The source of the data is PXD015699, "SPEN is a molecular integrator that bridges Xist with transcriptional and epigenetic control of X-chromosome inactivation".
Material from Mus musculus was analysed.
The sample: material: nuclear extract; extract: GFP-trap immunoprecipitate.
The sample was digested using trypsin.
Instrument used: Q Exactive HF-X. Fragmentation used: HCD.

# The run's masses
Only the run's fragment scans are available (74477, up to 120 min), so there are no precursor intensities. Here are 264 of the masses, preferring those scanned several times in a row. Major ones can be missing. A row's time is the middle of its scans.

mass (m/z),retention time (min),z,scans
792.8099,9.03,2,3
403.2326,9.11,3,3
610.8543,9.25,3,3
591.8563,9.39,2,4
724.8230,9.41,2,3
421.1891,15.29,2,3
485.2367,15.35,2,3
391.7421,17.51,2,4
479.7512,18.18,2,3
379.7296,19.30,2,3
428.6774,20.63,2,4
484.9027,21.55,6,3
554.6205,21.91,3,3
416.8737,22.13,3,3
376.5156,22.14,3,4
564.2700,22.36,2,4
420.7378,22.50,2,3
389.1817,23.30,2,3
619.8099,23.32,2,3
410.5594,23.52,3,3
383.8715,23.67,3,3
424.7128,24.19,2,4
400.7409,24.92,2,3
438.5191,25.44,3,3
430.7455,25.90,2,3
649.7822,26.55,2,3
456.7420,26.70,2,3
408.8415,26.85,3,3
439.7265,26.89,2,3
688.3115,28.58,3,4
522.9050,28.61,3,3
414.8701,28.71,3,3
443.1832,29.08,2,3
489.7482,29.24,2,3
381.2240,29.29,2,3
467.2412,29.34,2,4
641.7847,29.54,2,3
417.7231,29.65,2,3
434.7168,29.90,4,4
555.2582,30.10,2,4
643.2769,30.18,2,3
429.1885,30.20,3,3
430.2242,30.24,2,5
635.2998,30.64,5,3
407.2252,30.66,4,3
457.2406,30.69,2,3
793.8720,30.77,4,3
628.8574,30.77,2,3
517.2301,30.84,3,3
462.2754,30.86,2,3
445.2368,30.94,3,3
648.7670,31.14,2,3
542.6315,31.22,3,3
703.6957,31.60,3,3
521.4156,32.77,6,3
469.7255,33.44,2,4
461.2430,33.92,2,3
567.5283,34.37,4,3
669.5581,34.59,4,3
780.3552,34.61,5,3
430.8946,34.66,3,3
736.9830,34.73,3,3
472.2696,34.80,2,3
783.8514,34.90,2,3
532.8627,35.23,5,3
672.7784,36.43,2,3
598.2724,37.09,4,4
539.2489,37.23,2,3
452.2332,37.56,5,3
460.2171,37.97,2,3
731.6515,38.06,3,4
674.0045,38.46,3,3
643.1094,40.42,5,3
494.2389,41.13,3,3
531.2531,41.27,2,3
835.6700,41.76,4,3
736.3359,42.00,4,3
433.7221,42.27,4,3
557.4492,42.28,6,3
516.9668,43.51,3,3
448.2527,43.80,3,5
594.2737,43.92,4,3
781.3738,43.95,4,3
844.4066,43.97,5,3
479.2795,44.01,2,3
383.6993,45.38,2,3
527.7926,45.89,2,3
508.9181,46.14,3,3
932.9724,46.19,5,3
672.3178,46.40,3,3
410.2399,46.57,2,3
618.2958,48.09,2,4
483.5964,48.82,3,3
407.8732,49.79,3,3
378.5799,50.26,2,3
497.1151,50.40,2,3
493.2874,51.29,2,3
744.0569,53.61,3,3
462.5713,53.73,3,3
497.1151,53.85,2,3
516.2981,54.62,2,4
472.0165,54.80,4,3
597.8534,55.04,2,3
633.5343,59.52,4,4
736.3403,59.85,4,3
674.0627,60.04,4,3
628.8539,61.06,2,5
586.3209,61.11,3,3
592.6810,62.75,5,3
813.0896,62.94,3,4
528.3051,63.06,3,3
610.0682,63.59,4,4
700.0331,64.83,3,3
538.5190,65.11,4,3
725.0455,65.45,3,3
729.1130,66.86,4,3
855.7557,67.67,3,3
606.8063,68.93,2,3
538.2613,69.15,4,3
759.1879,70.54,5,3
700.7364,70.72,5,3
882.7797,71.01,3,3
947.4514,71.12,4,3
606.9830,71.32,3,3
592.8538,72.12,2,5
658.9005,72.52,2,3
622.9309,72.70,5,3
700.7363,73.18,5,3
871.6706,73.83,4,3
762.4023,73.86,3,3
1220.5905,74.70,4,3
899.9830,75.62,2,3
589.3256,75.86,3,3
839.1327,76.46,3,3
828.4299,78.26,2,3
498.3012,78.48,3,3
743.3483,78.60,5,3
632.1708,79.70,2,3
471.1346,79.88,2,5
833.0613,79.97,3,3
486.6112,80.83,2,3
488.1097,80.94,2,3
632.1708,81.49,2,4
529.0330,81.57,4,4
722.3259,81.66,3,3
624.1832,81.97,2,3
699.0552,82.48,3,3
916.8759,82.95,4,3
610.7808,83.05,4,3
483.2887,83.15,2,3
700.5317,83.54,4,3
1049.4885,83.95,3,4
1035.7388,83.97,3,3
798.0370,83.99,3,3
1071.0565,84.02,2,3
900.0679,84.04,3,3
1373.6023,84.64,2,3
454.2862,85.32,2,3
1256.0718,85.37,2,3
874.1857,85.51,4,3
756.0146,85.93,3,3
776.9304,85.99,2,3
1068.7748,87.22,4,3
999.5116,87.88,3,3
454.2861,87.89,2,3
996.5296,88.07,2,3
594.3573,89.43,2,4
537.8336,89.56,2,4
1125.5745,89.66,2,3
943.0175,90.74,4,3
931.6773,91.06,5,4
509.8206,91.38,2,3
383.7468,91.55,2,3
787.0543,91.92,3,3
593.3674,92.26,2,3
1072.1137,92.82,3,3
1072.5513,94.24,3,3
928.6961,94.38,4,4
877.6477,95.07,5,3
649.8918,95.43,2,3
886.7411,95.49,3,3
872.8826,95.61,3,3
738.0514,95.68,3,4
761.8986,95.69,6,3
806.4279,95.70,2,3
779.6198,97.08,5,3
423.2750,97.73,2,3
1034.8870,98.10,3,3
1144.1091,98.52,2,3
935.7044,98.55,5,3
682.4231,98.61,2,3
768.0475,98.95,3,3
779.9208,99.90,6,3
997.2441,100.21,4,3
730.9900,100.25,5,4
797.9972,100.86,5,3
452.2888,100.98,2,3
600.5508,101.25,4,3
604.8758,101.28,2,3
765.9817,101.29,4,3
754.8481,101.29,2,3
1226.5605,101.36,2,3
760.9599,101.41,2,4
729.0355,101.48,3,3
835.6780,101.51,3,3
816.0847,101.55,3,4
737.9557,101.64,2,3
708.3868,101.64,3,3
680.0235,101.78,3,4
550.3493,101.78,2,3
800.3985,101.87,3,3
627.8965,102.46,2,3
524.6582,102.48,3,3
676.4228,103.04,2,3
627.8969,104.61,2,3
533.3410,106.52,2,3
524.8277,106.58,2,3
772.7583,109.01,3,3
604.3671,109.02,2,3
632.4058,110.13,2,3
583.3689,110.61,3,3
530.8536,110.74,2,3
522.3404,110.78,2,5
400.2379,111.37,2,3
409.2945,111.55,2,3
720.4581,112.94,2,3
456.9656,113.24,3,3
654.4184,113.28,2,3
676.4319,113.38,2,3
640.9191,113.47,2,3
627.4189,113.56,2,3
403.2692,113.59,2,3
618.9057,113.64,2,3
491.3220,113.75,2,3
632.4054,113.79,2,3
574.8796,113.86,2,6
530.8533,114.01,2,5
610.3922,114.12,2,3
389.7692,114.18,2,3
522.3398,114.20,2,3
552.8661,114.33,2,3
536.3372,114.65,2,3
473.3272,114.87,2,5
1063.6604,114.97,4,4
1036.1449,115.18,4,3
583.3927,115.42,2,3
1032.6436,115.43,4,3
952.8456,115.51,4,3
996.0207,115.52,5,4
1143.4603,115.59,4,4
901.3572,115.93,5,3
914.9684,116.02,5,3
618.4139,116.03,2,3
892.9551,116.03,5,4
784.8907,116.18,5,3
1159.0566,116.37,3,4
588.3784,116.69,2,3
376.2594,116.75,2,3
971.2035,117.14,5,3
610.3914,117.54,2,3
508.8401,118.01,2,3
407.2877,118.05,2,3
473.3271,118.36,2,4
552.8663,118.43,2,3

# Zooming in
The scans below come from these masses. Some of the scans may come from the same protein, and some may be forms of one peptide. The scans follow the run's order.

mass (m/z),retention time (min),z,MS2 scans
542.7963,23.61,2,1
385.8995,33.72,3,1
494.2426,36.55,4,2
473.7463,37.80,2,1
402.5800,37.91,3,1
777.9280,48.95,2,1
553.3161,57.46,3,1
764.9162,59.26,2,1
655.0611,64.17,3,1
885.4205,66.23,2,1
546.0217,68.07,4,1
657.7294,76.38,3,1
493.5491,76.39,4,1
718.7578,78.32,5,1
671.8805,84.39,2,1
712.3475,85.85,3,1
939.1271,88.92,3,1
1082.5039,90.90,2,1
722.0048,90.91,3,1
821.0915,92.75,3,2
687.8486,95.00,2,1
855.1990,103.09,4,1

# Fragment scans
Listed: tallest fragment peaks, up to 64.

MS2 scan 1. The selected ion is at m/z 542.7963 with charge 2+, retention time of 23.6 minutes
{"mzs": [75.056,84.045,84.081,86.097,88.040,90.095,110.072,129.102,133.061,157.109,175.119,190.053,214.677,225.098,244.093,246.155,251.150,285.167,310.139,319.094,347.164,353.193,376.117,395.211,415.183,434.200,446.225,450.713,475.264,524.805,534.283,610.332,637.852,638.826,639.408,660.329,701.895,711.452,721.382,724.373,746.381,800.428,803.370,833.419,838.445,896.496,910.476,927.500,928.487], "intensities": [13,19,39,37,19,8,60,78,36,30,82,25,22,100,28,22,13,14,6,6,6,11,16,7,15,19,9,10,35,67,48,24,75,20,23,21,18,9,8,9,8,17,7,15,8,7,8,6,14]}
Peak labels: 175.119 [y1] | 475.264 [y4] | 800.428 [y7] | 928.487 [y8] | 285.167 [b2] | 610.332 [b5] | 724.373 [b6] | 910.476 [b8] | 157.109 [y1-H2O] | 534.283 [prec-NH3++] | 84.045 [imm Q-NH3] | 86.097 [imm L/I] | 88.040 [imm D]
Proposed sequence: RQPIDNVSR, 99%

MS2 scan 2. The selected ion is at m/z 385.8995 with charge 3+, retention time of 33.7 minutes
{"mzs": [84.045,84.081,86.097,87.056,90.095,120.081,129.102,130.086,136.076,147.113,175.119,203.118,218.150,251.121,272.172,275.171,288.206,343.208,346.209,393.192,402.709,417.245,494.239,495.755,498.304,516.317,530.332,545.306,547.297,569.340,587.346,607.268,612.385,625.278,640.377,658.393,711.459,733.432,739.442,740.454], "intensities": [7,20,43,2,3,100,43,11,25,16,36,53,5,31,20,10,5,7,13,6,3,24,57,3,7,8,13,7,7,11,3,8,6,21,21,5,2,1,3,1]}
Peak labels: 147.113 [y1] | 218.150 [y2] | 275.171 [y3] | 346.209 [y4] | 417.245 [y5] | 516.317 [y6] | 587.346 [y7] | 658.393 [y8] | 498.304 [b4] | 569.340 [b5] | 640.377 [b6] | 739.442 [b7] | 129.102 [y1-H2O] | 130.086 [y1-NH3] | 612.385 [a6] | 84.045 [imm E-H2O] | 84.081 [imm K-NH3] | 86.097 [imm L/I]
Proposed sequence: LRVEAAVAAGAK, 99%

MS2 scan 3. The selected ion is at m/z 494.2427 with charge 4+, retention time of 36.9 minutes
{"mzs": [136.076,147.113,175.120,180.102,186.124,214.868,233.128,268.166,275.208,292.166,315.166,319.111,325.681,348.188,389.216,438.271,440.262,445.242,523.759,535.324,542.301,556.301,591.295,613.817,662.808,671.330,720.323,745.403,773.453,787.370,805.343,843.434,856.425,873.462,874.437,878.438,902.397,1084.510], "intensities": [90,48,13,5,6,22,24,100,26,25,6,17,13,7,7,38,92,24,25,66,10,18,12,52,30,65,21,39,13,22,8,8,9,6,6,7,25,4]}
Peak labels: -
Proposed sequence: none found

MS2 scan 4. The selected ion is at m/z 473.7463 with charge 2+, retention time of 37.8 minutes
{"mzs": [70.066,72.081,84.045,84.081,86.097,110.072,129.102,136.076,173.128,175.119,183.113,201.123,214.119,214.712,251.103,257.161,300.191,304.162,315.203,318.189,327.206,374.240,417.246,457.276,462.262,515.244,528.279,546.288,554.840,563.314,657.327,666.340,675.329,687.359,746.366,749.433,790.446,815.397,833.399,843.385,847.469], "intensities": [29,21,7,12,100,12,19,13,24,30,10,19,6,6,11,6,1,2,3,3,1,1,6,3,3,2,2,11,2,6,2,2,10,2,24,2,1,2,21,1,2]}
Peak labels: 175.119 [y1] | 304.162 [y2] | 417.246 [y3] | 546.288 [y4] | 675.329 [y5] | 746.366 [y6] | 833.399 [y7] | 201.123 [b2] | 528.279 [y4-H2O] | 657.327 [y5-H2O] | 183.113 [b2-H2O] | 173.128 [a2] | 84.045 [imm E-H2O] | 86.097 [imm L/I]
Proposed sequence: LSAEELER, 99%

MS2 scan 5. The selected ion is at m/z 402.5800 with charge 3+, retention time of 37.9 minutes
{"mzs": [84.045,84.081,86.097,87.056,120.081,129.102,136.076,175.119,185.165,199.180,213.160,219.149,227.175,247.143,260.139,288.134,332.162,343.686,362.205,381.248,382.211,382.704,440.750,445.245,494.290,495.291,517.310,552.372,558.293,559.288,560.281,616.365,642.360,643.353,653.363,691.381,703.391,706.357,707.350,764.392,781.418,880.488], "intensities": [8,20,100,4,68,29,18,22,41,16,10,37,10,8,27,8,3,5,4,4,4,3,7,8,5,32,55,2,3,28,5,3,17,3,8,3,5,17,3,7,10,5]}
Peak labels: 362.205 [y4] | 653.363 [y6] | 781.418 [y7] | 880.488 [y8] | 440.750 [y8++] | 213.160 [b2] | 129.102 [y1-H2O] | 764.392 [y7-NH3] | 382.211 [y7-H2O++] | 382.704 [y7-NH3++] | 185.165 [a2] | 84.045 [imm Q-NH3] | 84.081 [imm K-NH3] | 86.097 [imm L/I] | 136.076 [imm Y]
Proposed sequence: VLLVQYKGTGK, 99%

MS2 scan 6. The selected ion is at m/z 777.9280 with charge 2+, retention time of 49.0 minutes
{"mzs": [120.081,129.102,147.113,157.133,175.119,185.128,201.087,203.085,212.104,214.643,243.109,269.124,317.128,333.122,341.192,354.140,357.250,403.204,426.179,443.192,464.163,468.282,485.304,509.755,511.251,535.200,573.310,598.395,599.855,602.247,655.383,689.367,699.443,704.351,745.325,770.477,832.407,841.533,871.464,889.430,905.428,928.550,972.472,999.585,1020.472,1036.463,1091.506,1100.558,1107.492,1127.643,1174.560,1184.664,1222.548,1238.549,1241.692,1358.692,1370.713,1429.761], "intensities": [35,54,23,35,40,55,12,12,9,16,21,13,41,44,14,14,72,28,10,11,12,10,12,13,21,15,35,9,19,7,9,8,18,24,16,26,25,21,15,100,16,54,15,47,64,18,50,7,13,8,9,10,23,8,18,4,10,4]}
Peak labels: 147.113 [y1] | 357.250 [y3] | 485.304 [y4] | 598.395 [y5] | 699.443 [y6] | 770.477 [y7] | 928.550 [y9] | 999.585 [y10] | 1127.643 [y11] | 1184.664 [y12] | 1241.692 [y13] | 185.128 [b2] | 129.102 [y1-H2O] | 468.282 [y4-NH3] | 157.133 [a2] | 243.109 [GGQ internal]
Proposed sequence: LAEGGQASAATLQPLK, 99%
Another precursor seems to contribute: M[Oxidation]GQMAMGGAMGINNR, charge 2, m/z 777.84; its peaks: 175.119 [y1] | 333.122 [b3] | 403.204 [y3] | 464.163 [b4] | 535.200 [b5] | 573.310 [y5] | 704.351 [y6] | 832.407 [y8] | 889.430 [y9] | 1020.472 [y10] | 1091.506 [y11] | 1222.548 [y12]

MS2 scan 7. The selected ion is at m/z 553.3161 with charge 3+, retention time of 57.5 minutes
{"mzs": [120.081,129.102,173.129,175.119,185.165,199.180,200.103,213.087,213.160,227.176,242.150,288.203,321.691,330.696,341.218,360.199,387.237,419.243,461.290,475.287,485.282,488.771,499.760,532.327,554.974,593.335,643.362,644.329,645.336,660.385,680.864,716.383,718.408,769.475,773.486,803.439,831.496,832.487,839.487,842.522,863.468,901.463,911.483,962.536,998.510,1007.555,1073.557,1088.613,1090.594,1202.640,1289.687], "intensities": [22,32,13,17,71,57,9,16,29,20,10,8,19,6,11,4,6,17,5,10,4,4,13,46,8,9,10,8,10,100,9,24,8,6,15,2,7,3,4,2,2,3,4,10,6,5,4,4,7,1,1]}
Peak labels: 475.287 [y4] | 718.408 [y6] | 831.496 [y7] | 962.536 [y8] | 1090.594 [y9] | 1289.687 [y11] | 680.864 [y12++] | 716.383 [y13++] | 227.176 [b2] | 129.102 [y1-H2O] | 1073.557 [y9-NH3] | 199.180 [a2]
Proposed sequence: LLAAAQQMLKDSQLK, 99%

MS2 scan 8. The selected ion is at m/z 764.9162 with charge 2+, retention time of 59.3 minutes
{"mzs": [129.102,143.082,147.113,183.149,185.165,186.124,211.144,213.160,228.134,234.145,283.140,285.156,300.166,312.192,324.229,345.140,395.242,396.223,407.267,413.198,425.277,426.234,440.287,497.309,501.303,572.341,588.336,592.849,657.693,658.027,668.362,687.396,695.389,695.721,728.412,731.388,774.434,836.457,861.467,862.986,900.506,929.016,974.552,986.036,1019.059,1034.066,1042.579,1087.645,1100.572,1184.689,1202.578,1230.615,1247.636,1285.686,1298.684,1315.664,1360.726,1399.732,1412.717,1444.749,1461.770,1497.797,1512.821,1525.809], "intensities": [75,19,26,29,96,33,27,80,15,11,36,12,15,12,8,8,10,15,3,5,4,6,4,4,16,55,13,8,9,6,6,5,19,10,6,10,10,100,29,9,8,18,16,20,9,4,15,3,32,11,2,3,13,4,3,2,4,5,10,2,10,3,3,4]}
Peak labels: 147.113 [y1] | 234.145 [y2] | 501.303 [y5] | 588.336 [y6] | 774.434 [y8] | 861.467 [y9] | 974.552 [y10] | 1087.645 [y11] | 1184.689 [y12] | 592.849 [y12++] | 143.082 [b2] | 345.140 [b4] | 668.362 [b7] | 129.102 [y1-H2O]
Proposed sequence: AASDPLLSSVSPAVSK, 99%

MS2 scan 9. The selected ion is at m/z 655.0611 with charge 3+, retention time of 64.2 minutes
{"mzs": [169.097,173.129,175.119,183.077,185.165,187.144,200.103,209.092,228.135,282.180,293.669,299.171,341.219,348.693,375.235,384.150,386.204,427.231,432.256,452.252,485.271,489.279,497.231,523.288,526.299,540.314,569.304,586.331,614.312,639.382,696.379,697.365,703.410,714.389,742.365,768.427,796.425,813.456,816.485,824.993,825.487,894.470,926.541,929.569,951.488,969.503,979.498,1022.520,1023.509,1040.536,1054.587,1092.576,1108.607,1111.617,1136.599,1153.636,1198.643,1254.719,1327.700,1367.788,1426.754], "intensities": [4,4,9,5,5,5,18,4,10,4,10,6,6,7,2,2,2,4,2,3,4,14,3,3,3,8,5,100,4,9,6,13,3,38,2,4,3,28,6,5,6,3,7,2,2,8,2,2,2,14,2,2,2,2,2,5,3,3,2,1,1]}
Peak labels: 175.119 [y1] | 375.235 [y3] | 703.410 [y6] | 816.485 [y7] | 929.569 [y8] | 1254.719 [y11] | 1367.788 [y12] | 824.993 [y15++] | 169.097 [b2-H2O] | 825.487 [y15++ M+1]
Proposed sequence: SVKPAIITSHLIQLSLSR, 90%

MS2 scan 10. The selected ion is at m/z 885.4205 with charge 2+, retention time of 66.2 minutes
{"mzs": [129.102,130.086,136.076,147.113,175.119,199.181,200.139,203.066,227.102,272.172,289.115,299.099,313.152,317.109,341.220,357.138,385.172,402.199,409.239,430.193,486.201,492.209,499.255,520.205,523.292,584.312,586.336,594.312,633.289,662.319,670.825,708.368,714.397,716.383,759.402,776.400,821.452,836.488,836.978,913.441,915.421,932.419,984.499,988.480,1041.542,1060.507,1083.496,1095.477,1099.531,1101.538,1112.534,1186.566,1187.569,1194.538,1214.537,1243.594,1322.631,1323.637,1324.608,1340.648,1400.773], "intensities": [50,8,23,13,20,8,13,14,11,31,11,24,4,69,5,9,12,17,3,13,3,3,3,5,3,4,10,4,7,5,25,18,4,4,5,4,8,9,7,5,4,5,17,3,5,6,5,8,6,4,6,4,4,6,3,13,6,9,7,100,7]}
Peak labels: 147.113 [y1] | 409.239 [y3] | 523.292 [y4] | 708.368 [y6] | 821.452 [y7] | 1099.531 [y9] | 1186.566 [y10] | 1243.594 [y11] | 1340.648 [y12] | 670.825 [y12++] | 203.066 [b2] | 317.109 [b3] | 430.193 [b4] | 129.102 [y1-H2O] | 130.086 [y1-NH3] | 1322.631 [y12-H2O] | 1323.637 [y12-NH3] | 662.319 [y12-NH3++] | 299.099 [b3-H2O] | 289.115 [a3] | 402.199 [a4] | 357.138 [PGSD internal] | 520.205 [PGSDY internal] | 633.289 [PGSDYI internal] | 136.076 [imm Y] | 1187.569 [y10 M+1]
Proposed sequence: DSNIPGSDYINANYVK, 99%

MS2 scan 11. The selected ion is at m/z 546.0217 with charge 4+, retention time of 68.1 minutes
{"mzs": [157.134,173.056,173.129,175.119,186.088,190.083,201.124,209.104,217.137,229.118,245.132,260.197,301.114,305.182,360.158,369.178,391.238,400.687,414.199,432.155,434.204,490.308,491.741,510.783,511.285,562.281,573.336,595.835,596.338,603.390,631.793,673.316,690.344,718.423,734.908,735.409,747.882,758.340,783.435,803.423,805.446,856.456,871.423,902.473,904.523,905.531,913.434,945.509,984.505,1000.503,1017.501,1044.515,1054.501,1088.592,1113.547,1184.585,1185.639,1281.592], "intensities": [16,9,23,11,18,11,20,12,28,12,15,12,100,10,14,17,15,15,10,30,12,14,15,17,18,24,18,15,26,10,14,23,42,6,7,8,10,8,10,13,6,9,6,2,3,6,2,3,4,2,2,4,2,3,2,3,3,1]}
Peak labels: 260.197 [y2] | 391.238 [y3] | 490.308 [y4] | 603.390 [y5] | 718.423 [y6] | 805.446 [y7] | 209.104 [b2] | 229.118 [b6+++] | 400.687 [b7++] | 1000.503 [b9] | 631.793 [b11++] | 902.473 [y8-NH3] | 1017.501 [y9-NH3] | 491.741 [b9-H2O++]
Proposed sequence: HAEPLHDLSFDNSDLVMLK, 99%

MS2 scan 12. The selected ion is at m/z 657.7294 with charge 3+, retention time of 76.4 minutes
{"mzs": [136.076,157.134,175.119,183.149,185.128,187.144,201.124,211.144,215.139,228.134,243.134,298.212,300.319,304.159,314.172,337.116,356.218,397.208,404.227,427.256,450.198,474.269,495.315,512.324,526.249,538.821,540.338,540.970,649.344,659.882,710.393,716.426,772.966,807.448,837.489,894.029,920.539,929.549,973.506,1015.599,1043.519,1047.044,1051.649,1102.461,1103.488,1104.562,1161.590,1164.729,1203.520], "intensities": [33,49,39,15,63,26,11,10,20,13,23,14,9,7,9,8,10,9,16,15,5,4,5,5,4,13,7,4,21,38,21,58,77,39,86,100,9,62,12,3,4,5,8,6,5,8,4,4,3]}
Peak labels: 175.119 [y1] | 710.393 [y6] | 807.448 [y7] | 404.227 [y7++] | 920.539 [y8] | 538.821 [y9++] | 659.882 [y11++] | 716.426 [y12++] | 772.966 [y13++] | 837.489 [y14++] | 894.029 [y15++] | 929.549 [y16++] | 185.128 [b2] | 298.212 [b3] | 427.256 [b4] | 540.338 [b5] | 1051.649 [b9] | 1164.729 [b10] | 157.134 [a2] | 183.149 [LP-CO internal] | 201.124 [SL internal] | 211.144 [LP internal] | 215.139 [LE-CO internal] | 243.134 [LE internal] | 314.172 [ALE internal] | 356.218 [LEL internal]
Proposed sequence: LALELLLERLPPTHSLR, 99%

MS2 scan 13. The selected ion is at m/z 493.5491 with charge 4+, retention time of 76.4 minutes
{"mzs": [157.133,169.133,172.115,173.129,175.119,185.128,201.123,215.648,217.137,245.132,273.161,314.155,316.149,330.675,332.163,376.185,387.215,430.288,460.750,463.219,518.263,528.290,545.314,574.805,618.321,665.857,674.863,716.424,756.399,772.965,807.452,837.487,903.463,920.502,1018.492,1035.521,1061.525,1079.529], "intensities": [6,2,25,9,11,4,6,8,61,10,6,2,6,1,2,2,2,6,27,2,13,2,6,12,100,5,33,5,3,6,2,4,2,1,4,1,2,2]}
Same neutral mass as scan 12, in a different charge state and at about the same time. Recurring here: that scan's b2, y1, y7, y12++, y13++ and y14++.
Peak labels: 175.119 [y1] | 807.452 [y7] | 716.424 [y12++] | 772.965 [y13++] | 837.487 [y14++] | 185.128 [b2] | 157.133 [a2]
Proposed sequence: LALELLLERLPPTHSLR, 90%
Another precursor seems to contribute: MLSLDFLDDVRR, charge 3, m/z 493.93; its peaks: 245.132 [b2] | 332.163 [b3] | 430.288 [y3] | 545.314 [y4] | 1035.521 [y8]

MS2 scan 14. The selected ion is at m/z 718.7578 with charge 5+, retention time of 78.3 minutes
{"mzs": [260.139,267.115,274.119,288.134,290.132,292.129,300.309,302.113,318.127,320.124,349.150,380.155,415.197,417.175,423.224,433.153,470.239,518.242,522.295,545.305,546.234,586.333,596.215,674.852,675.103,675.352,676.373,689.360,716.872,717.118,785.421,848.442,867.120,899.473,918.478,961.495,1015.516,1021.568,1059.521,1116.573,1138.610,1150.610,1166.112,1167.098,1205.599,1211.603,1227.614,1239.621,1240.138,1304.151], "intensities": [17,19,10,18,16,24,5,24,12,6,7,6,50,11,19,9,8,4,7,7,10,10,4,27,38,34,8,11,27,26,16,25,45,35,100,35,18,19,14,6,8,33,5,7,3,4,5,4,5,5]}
Peak labels: 423.224 [y3] | 522.295 [y4] | 1138.610 [y9] | 676.373 [y11++] | 785.421 [y19+++] | 867.120 [y22+++] | 899.473 [y23+++] | 918.478 [y24+++] | 1015.516 [y26+++] | 415.197 [b3] | 546.234 [b4] | 518.242 [a4] | 349.150 [YQG internal] | 433.153 [DWM internal] | 596.215 [DWMY internal]
Proposed sequence: LDWMYQGPGGMVNRDEYLLGRPIDKYVFEK, 90%
Another precursor seems to contribute: TWELSLYELQR, charge 2, m/z 719.37; its peaks: 288.134 [b2] | 417.175 [b3] | 545.305 [y4] | 1021.568 [y8] | 1150.610 [y9]

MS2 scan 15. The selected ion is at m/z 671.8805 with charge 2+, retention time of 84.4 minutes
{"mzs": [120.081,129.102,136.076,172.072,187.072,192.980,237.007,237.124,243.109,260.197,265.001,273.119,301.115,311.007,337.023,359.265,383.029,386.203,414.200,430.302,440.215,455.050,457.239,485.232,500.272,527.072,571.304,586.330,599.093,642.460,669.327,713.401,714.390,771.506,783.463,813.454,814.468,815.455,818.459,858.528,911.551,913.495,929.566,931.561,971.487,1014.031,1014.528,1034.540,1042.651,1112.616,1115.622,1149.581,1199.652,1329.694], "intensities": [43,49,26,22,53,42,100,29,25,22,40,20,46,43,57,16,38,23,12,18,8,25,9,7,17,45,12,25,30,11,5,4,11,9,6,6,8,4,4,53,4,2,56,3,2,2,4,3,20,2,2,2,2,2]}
Peak labels: 260.197 [y2] | 359.265 [y3] | 430.302 [y4] | 642.460 [y6] | 771.506 [y7] | 858.528 [y8] | 929.566 [y9] | 1042.651 [y10] | 172.072 [b3] | 301.115 [b4] | 414.200 [b5] | 485.232 [b6] | 129.102 [y1-H2O] | 911.551 [y9-H2O] | 273.119 [a4] | 386.203 [a5] | 457.239 [a6]
Proposed sequence: GGGELASEVLAVLK, 99%

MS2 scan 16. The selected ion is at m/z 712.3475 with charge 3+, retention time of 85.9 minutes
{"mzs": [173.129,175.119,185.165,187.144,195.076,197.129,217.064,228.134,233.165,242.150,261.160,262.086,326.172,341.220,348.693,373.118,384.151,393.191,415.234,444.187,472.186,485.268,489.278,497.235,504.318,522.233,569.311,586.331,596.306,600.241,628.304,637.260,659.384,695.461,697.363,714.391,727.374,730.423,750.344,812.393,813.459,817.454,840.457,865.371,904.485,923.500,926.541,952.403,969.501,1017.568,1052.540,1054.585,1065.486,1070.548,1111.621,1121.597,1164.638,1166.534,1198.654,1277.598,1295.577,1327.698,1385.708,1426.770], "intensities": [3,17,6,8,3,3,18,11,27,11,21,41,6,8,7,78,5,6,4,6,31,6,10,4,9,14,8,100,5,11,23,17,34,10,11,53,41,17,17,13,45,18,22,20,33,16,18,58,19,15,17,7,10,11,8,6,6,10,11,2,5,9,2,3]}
Peak labels: 175.119 [y1] | 393.191 [y3] | 522.233 [y4] | 637.260 [y5] | 750.344 [y6] | 865.371 [y7] | 952.403 [y8] | 1065.486 [y9] | 1166.534 [y10] | 1295.577 [y11] | 628.304 [b6] | 727.374 [b7] | 840.457 [b8] | 969.501 [b9] | 1070.548 [b10] | 1052.540 [b10-H2O]
Proposed sequence: GRAVEDVLETLSDIDEMSR, 99%

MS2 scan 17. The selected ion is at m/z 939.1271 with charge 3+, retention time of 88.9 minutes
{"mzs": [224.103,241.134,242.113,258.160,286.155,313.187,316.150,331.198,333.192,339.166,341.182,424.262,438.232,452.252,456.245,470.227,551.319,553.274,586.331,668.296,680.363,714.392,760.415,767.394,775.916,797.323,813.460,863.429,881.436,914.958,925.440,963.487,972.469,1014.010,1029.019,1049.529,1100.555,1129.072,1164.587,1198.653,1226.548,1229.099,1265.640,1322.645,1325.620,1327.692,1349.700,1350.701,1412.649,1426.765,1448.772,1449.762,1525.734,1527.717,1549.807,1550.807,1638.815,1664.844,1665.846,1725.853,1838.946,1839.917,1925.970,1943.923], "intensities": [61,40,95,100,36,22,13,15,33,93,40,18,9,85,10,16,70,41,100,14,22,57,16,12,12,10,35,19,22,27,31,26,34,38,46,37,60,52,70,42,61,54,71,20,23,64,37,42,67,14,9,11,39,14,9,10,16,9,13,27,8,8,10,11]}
Peak labels: 333.192 [y2] | 553.274 [y4] | 925.440 [y7] | 1226.548 [y9] | 1325.620 [y10] | 1412.649 [y11] | 1525.734 [y12] | 1638.815 [y13] | 1725.853 [y14] | 863.429 [y14++] | 1838.946 [y15] | 1925.970 [y16] | 963.487 [y16++] | 1014.010 [y17++] | 1049.529 [y18++] | 1229.099 [y21++] | 242.113 [b3-H2O] | 341.182 [b4-H2O] | 470.227 [b5-H2O] | 316.150 [SVE internal]
Proposed sequence: ATSVEETATSLSLLSVWDKEDGYWK, 99%

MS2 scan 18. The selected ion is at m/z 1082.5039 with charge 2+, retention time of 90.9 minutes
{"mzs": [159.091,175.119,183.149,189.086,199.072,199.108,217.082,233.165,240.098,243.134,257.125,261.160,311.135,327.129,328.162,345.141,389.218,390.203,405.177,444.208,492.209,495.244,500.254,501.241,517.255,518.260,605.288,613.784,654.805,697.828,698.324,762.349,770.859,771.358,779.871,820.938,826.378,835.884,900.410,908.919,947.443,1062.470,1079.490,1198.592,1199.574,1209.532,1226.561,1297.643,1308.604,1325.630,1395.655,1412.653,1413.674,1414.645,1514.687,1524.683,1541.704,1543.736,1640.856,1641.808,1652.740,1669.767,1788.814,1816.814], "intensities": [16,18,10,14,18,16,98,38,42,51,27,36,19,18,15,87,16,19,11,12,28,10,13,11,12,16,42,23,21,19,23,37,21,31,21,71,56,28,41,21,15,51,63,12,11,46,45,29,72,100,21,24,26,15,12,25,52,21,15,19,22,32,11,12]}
Peak labels: 495.244 [y4] | 257.125 [b2] | 328.162 [b3] | 1079.490 [b9] | 1226.561 [b10] | 613.784 [b10++] | 1325.630 [b11] | 1412.653 [b12] | 1541.704 [b13] | 771.358 [b13++] | 1669.767 [b14] | 1816.814 [b15] | 908.919 [b15++] | 217.082 [y2-H2O] | 605.288 [y5-H2O] | 240.098 [b2-NH3] | 311.135 [b3-NH3] | 947.443 [b8-NH3] | 1062.470 [b9-NH3] | 1209.532 [b10-NH3] | 1308.604 [b11-NH3] | 654.805 [b11-NH3++] | 697.828 [b12-H2O++] | 698.324 [b12-NH3++] | 1524.683 [b13-NH3] | 762.349 [b13-H2O++] | 1652.740 [b14-NH3] | 826.378 [b14-H2O++] | 900.410 [b15-NH3++] | 233.165 [FL-CO internal] | 243.134 [LE internal] | 261.160 [FL internal] | 327.129 [SEQ-H2O internal] | 345.141 [SEQ internal] | 389.218 [QFL internal] | 390.203 [FLE internal] | 405.177 [EQF internal] | 444.208 [VSEQ internal] | 492.209 [SEQF internal] | 518.260 [EQFL internal]
Proposed sequence: QQAAFRDFDFVSEQFLES, 99%

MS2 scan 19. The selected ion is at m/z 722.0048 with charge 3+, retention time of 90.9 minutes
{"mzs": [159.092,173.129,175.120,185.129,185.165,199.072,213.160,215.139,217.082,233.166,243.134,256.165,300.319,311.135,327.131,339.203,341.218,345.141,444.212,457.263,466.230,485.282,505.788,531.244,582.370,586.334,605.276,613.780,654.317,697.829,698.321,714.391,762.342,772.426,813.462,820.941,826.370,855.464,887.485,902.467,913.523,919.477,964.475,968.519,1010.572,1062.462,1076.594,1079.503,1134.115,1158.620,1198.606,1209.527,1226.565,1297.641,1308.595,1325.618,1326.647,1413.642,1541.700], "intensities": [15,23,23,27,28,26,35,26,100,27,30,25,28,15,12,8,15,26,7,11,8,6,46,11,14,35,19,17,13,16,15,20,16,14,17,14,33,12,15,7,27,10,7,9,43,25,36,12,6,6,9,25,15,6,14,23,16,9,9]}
The same neutral mass as scan 18, in a different charge state and at about the same time. Shared peaks include scan 18's b9, b10, b10++, b11 and b13.
Peak labels: 964.475 [b8] | 1079.503 [b9] | 1226.565 [b10] | 613.780 [b10++] | 1325.618 [b11] | 1541.700 [b13] | 217.082 [y2-H2O] | 311.135 [b3-NH3] | 1062.462 [b9-NH3] | 531.244 [b9-H2O++] | 1209.527 [b10-NH3] | 605.276 [b10-NH3++] | 1308.595 [b11-NH3] | 654.317 [b11-H2O++] | 697.829 [b12-H2O++] | 698.321 [b12-NH3++] | 762.342 [b13-H2O++] | 826.370 [b14-H2O++] | 1297.641 [a11] | 327.131 [SEQ-H2O internal] | 345.141 [SEQ internal] | 444.212 [VSEQ internal]
Proposed sequence: QQAAFRDFDFVSEQFLES, 90%

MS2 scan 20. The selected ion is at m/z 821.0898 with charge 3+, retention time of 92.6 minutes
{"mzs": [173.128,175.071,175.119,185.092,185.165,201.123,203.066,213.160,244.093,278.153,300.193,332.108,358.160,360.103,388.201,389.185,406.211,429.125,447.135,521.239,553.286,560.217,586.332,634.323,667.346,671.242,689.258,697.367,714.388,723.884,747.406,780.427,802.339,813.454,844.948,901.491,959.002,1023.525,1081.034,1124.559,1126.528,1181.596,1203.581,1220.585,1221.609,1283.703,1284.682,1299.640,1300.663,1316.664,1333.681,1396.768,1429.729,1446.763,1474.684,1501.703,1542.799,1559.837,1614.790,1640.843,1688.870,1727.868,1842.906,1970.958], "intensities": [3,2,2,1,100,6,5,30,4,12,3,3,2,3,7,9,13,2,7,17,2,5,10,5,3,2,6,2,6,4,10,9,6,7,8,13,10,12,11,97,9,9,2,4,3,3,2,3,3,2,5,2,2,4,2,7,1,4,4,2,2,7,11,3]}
Peak labels: 278.153 [y2] | 406.211 [y3] | 521.239 [y4] | 634.323 [y5] | 747.406 [y6] | 553.286 [y9++] | 1220.585 [y10] | 1333.681 [y11] | 667.346 [y11++] | 1446.763 [y12] | 723.884 [y12++] | 1559.837 [y13] | 780.427 [y13++] | 844.948 [y14++] | 901.491 [y15++] | 959.002 [y16++] | 1023.525 [y17++] | 1081.034 [y18++] | 1124.559 [y19++] | 213.160 [b2] | 300.193 [b3] | 388.201 [y3-H2O] | 389.185 [y3-NH3] | 1429.729 [y12-NH3] | 185.165 [a2] | 173.128 [IS-CO internal] | 175.071 [SD-CO internal] | 201.123 [IS internal] | 203.066 [SD internal] | 244.093 [DQ internal] | 332.108 [SDE internal] | 358.160 [EDL internal] | 360.103 [DED internal] | 447.135 [SDED internal]
Proposed sequence: VISDEDLELLLDRSDLIDQMK as its M+1 isotope, 90%

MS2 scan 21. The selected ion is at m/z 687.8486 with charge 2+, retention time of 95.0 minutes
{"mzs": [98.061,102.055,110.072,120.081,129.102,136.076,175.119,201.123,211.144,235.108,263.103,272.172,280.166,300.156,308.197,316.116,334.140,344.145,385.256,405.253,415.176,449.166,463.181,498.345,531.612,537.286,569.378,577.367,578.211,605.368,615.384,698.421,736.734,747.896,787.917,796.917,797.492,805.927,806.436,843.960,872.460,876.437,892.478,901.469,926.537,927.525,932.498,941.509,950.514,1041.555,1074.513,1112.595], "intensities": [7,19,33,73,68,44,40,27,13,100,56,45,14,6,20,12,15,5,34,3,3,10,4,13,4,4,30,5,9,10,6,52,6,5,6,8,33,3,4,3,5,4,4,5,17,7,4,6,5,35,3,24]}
Peak labels: 175.119 [y1] | 272.172 [y2] | 385.256 [y3] | 498.345 [y4] | 569.378 [y5] | 698.421 [y6] | 797.492 [y7] | 926.537 [y8] | 1041.555 [y9] | 1112.595 [y10] | 263.103 [b2] | 334.140 [b3] | 449.166 [b4] | 578.211 [b5] | 235.108 [a2] | 211.144 [IP internal] | 300.156 [VEA internal] | 316.116 [ADE internal] | 344.145 [DEV internal] | 463.181 [FADE internal] | 102.055 [imm E] | 120.081 [imm F]
Proposed sequence: DFADEVEAIIPR, 99%

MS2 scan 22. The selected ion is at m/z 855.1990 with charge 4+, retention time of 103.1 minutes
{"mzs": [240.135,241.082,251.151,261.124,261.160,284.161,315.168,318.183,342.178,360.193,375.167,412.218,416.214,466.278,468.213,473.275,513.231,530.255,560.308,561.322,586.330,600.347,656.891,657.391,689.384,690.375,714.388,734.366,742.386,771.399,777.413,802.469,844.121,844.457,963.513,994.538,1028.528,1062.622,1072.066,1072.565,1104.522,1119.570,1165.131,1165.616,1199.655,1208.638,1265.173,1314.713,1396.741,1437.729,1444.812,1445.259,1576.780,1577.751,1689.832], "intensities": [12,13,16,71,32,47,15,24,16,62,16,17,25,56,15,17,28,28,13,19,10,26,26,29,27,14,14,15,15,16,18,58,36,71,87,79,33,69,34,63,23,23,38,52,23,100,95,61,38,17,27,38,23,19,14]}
Peak labels: 561.322 [y5] | 689.384 [y6] | 802.469 [y7] | 1062.622 [y9] | 1199.655 [y10] | 600.347 [y10++] | 656.891 [y11++] | 714.388 [y12++] | 1072.066 [y18++] | 1165.131 [y19++] | 1208.638 [y20++] | 1265.173 [y21++] | 1314.713 [y22++] | 963.513 [y24+++] | 416.214 [b4] | 530.255 [b5] | 1576.780 [b14] | 284.161 [b3-H2O] | 513.231 [b5-NH3] | 251.151 [IH internal] | 261.124 [PY internal] | 261.160 [FI internal] | 315.168 [SLN internal] | 342.178 [LNN internal] | 360.193 [PYV internal] | 375.167 [NPY internal] | 473.275 [PYVI internal] | 560.308 [PYVIS internal] | 657.391 [y11++ M+1] | 1072.565 [y18++ M+1]
Proposed sequence: TSLNNPYVISWSTLEREDIHFILQTLEAK, 99%

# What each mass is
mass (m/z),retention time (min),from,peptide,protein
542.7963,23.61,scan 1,RQPIDNVSR,Ints1
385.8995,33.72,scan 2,LRVEAAVAAGAK,Pkn3
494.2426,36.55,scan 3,unknown,-
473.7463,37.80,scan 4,LSAEELER,Cwc25
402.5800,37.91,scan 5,VLLVQYKGTGK,Pkn3
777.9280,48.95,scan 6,LAEGGQASAATLQPLK,Rpp38
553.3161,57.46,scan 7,LLAAAQQMLKDSQLK,Pkn3
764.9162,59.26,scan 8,AASDPLLSSVSPAVSK,Tfe3
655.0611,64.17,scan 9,SVKPAIITSHLIQLSLSR,Rpp38
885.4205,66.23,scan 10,DSNIPGSDYINANYVK,Ptpn6
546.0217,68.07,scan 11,HAEPLHDLSFDNSDLVMLK,Ints1
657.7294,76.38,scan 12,LALELLLERLPPTHSLR,Pkn3
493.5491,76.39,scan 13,LALELLLERLPPTHSLR,Pkn3
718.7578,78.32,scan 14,LDWMYQGPGGMVNRDEYLLGRPIDKYVFEK,Cwc25
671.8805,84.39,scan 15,GGGELASEVLAVLK,Pkn3
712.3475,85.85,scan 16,GRAVEDVLETLSDIDEMSR,Ints1
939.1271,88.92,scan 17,ATSVEETATSLSLLSVWDKEDGYWK,Fbxo15
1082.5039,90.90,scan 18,QQAAFRDFDFVSEQFLES,Pkn3
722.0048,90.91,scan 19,QQAAFRDFDFVSEQFLES,Pkn3
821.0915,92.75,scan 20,VISDEDLELLLDRSDLIDQMK as its M+1 isotope,Hells
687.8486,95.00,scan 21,DFADEVEAIIPR,Rpp38
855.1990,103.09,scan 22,TSLNNPYVISWSTLEREDIHFILQTLEAK,Rpp38

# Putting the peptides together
- Scans 1, 11 and 16: 3 peptides of Integrator complex subunit 1 (Ints1, Q6P4S8). These scans cover residues 342-350, 1986-2004 and 2062-2080 of its 2195 residues.
- Scans 2, 5, 7, 12, 13, 15, 18 and 19: 6 peptides of Serine/threonine-protein kinase N3 (Pkn3, Q8K045). These scans cover residues 134-148, 180-191, 227-243, 315-328, 562-572 and 861-878 of its 878 residues.
- Scans 4 and 14: 2 peptides of Pre-mRNA-splicing factor CWC25 homolog (Cwc25, Q9DBF7). These scans cover residues 70-99 and 327-334 of its 416 residues.
- Scans 6, 9, 21 and 22: 4 peptides of Ribonuclease P protein subunit p38 (Rpp38, Q80UU2). These scans cover residues 23-51, 132-149, 183-194 and 242-257 of its 280 residues.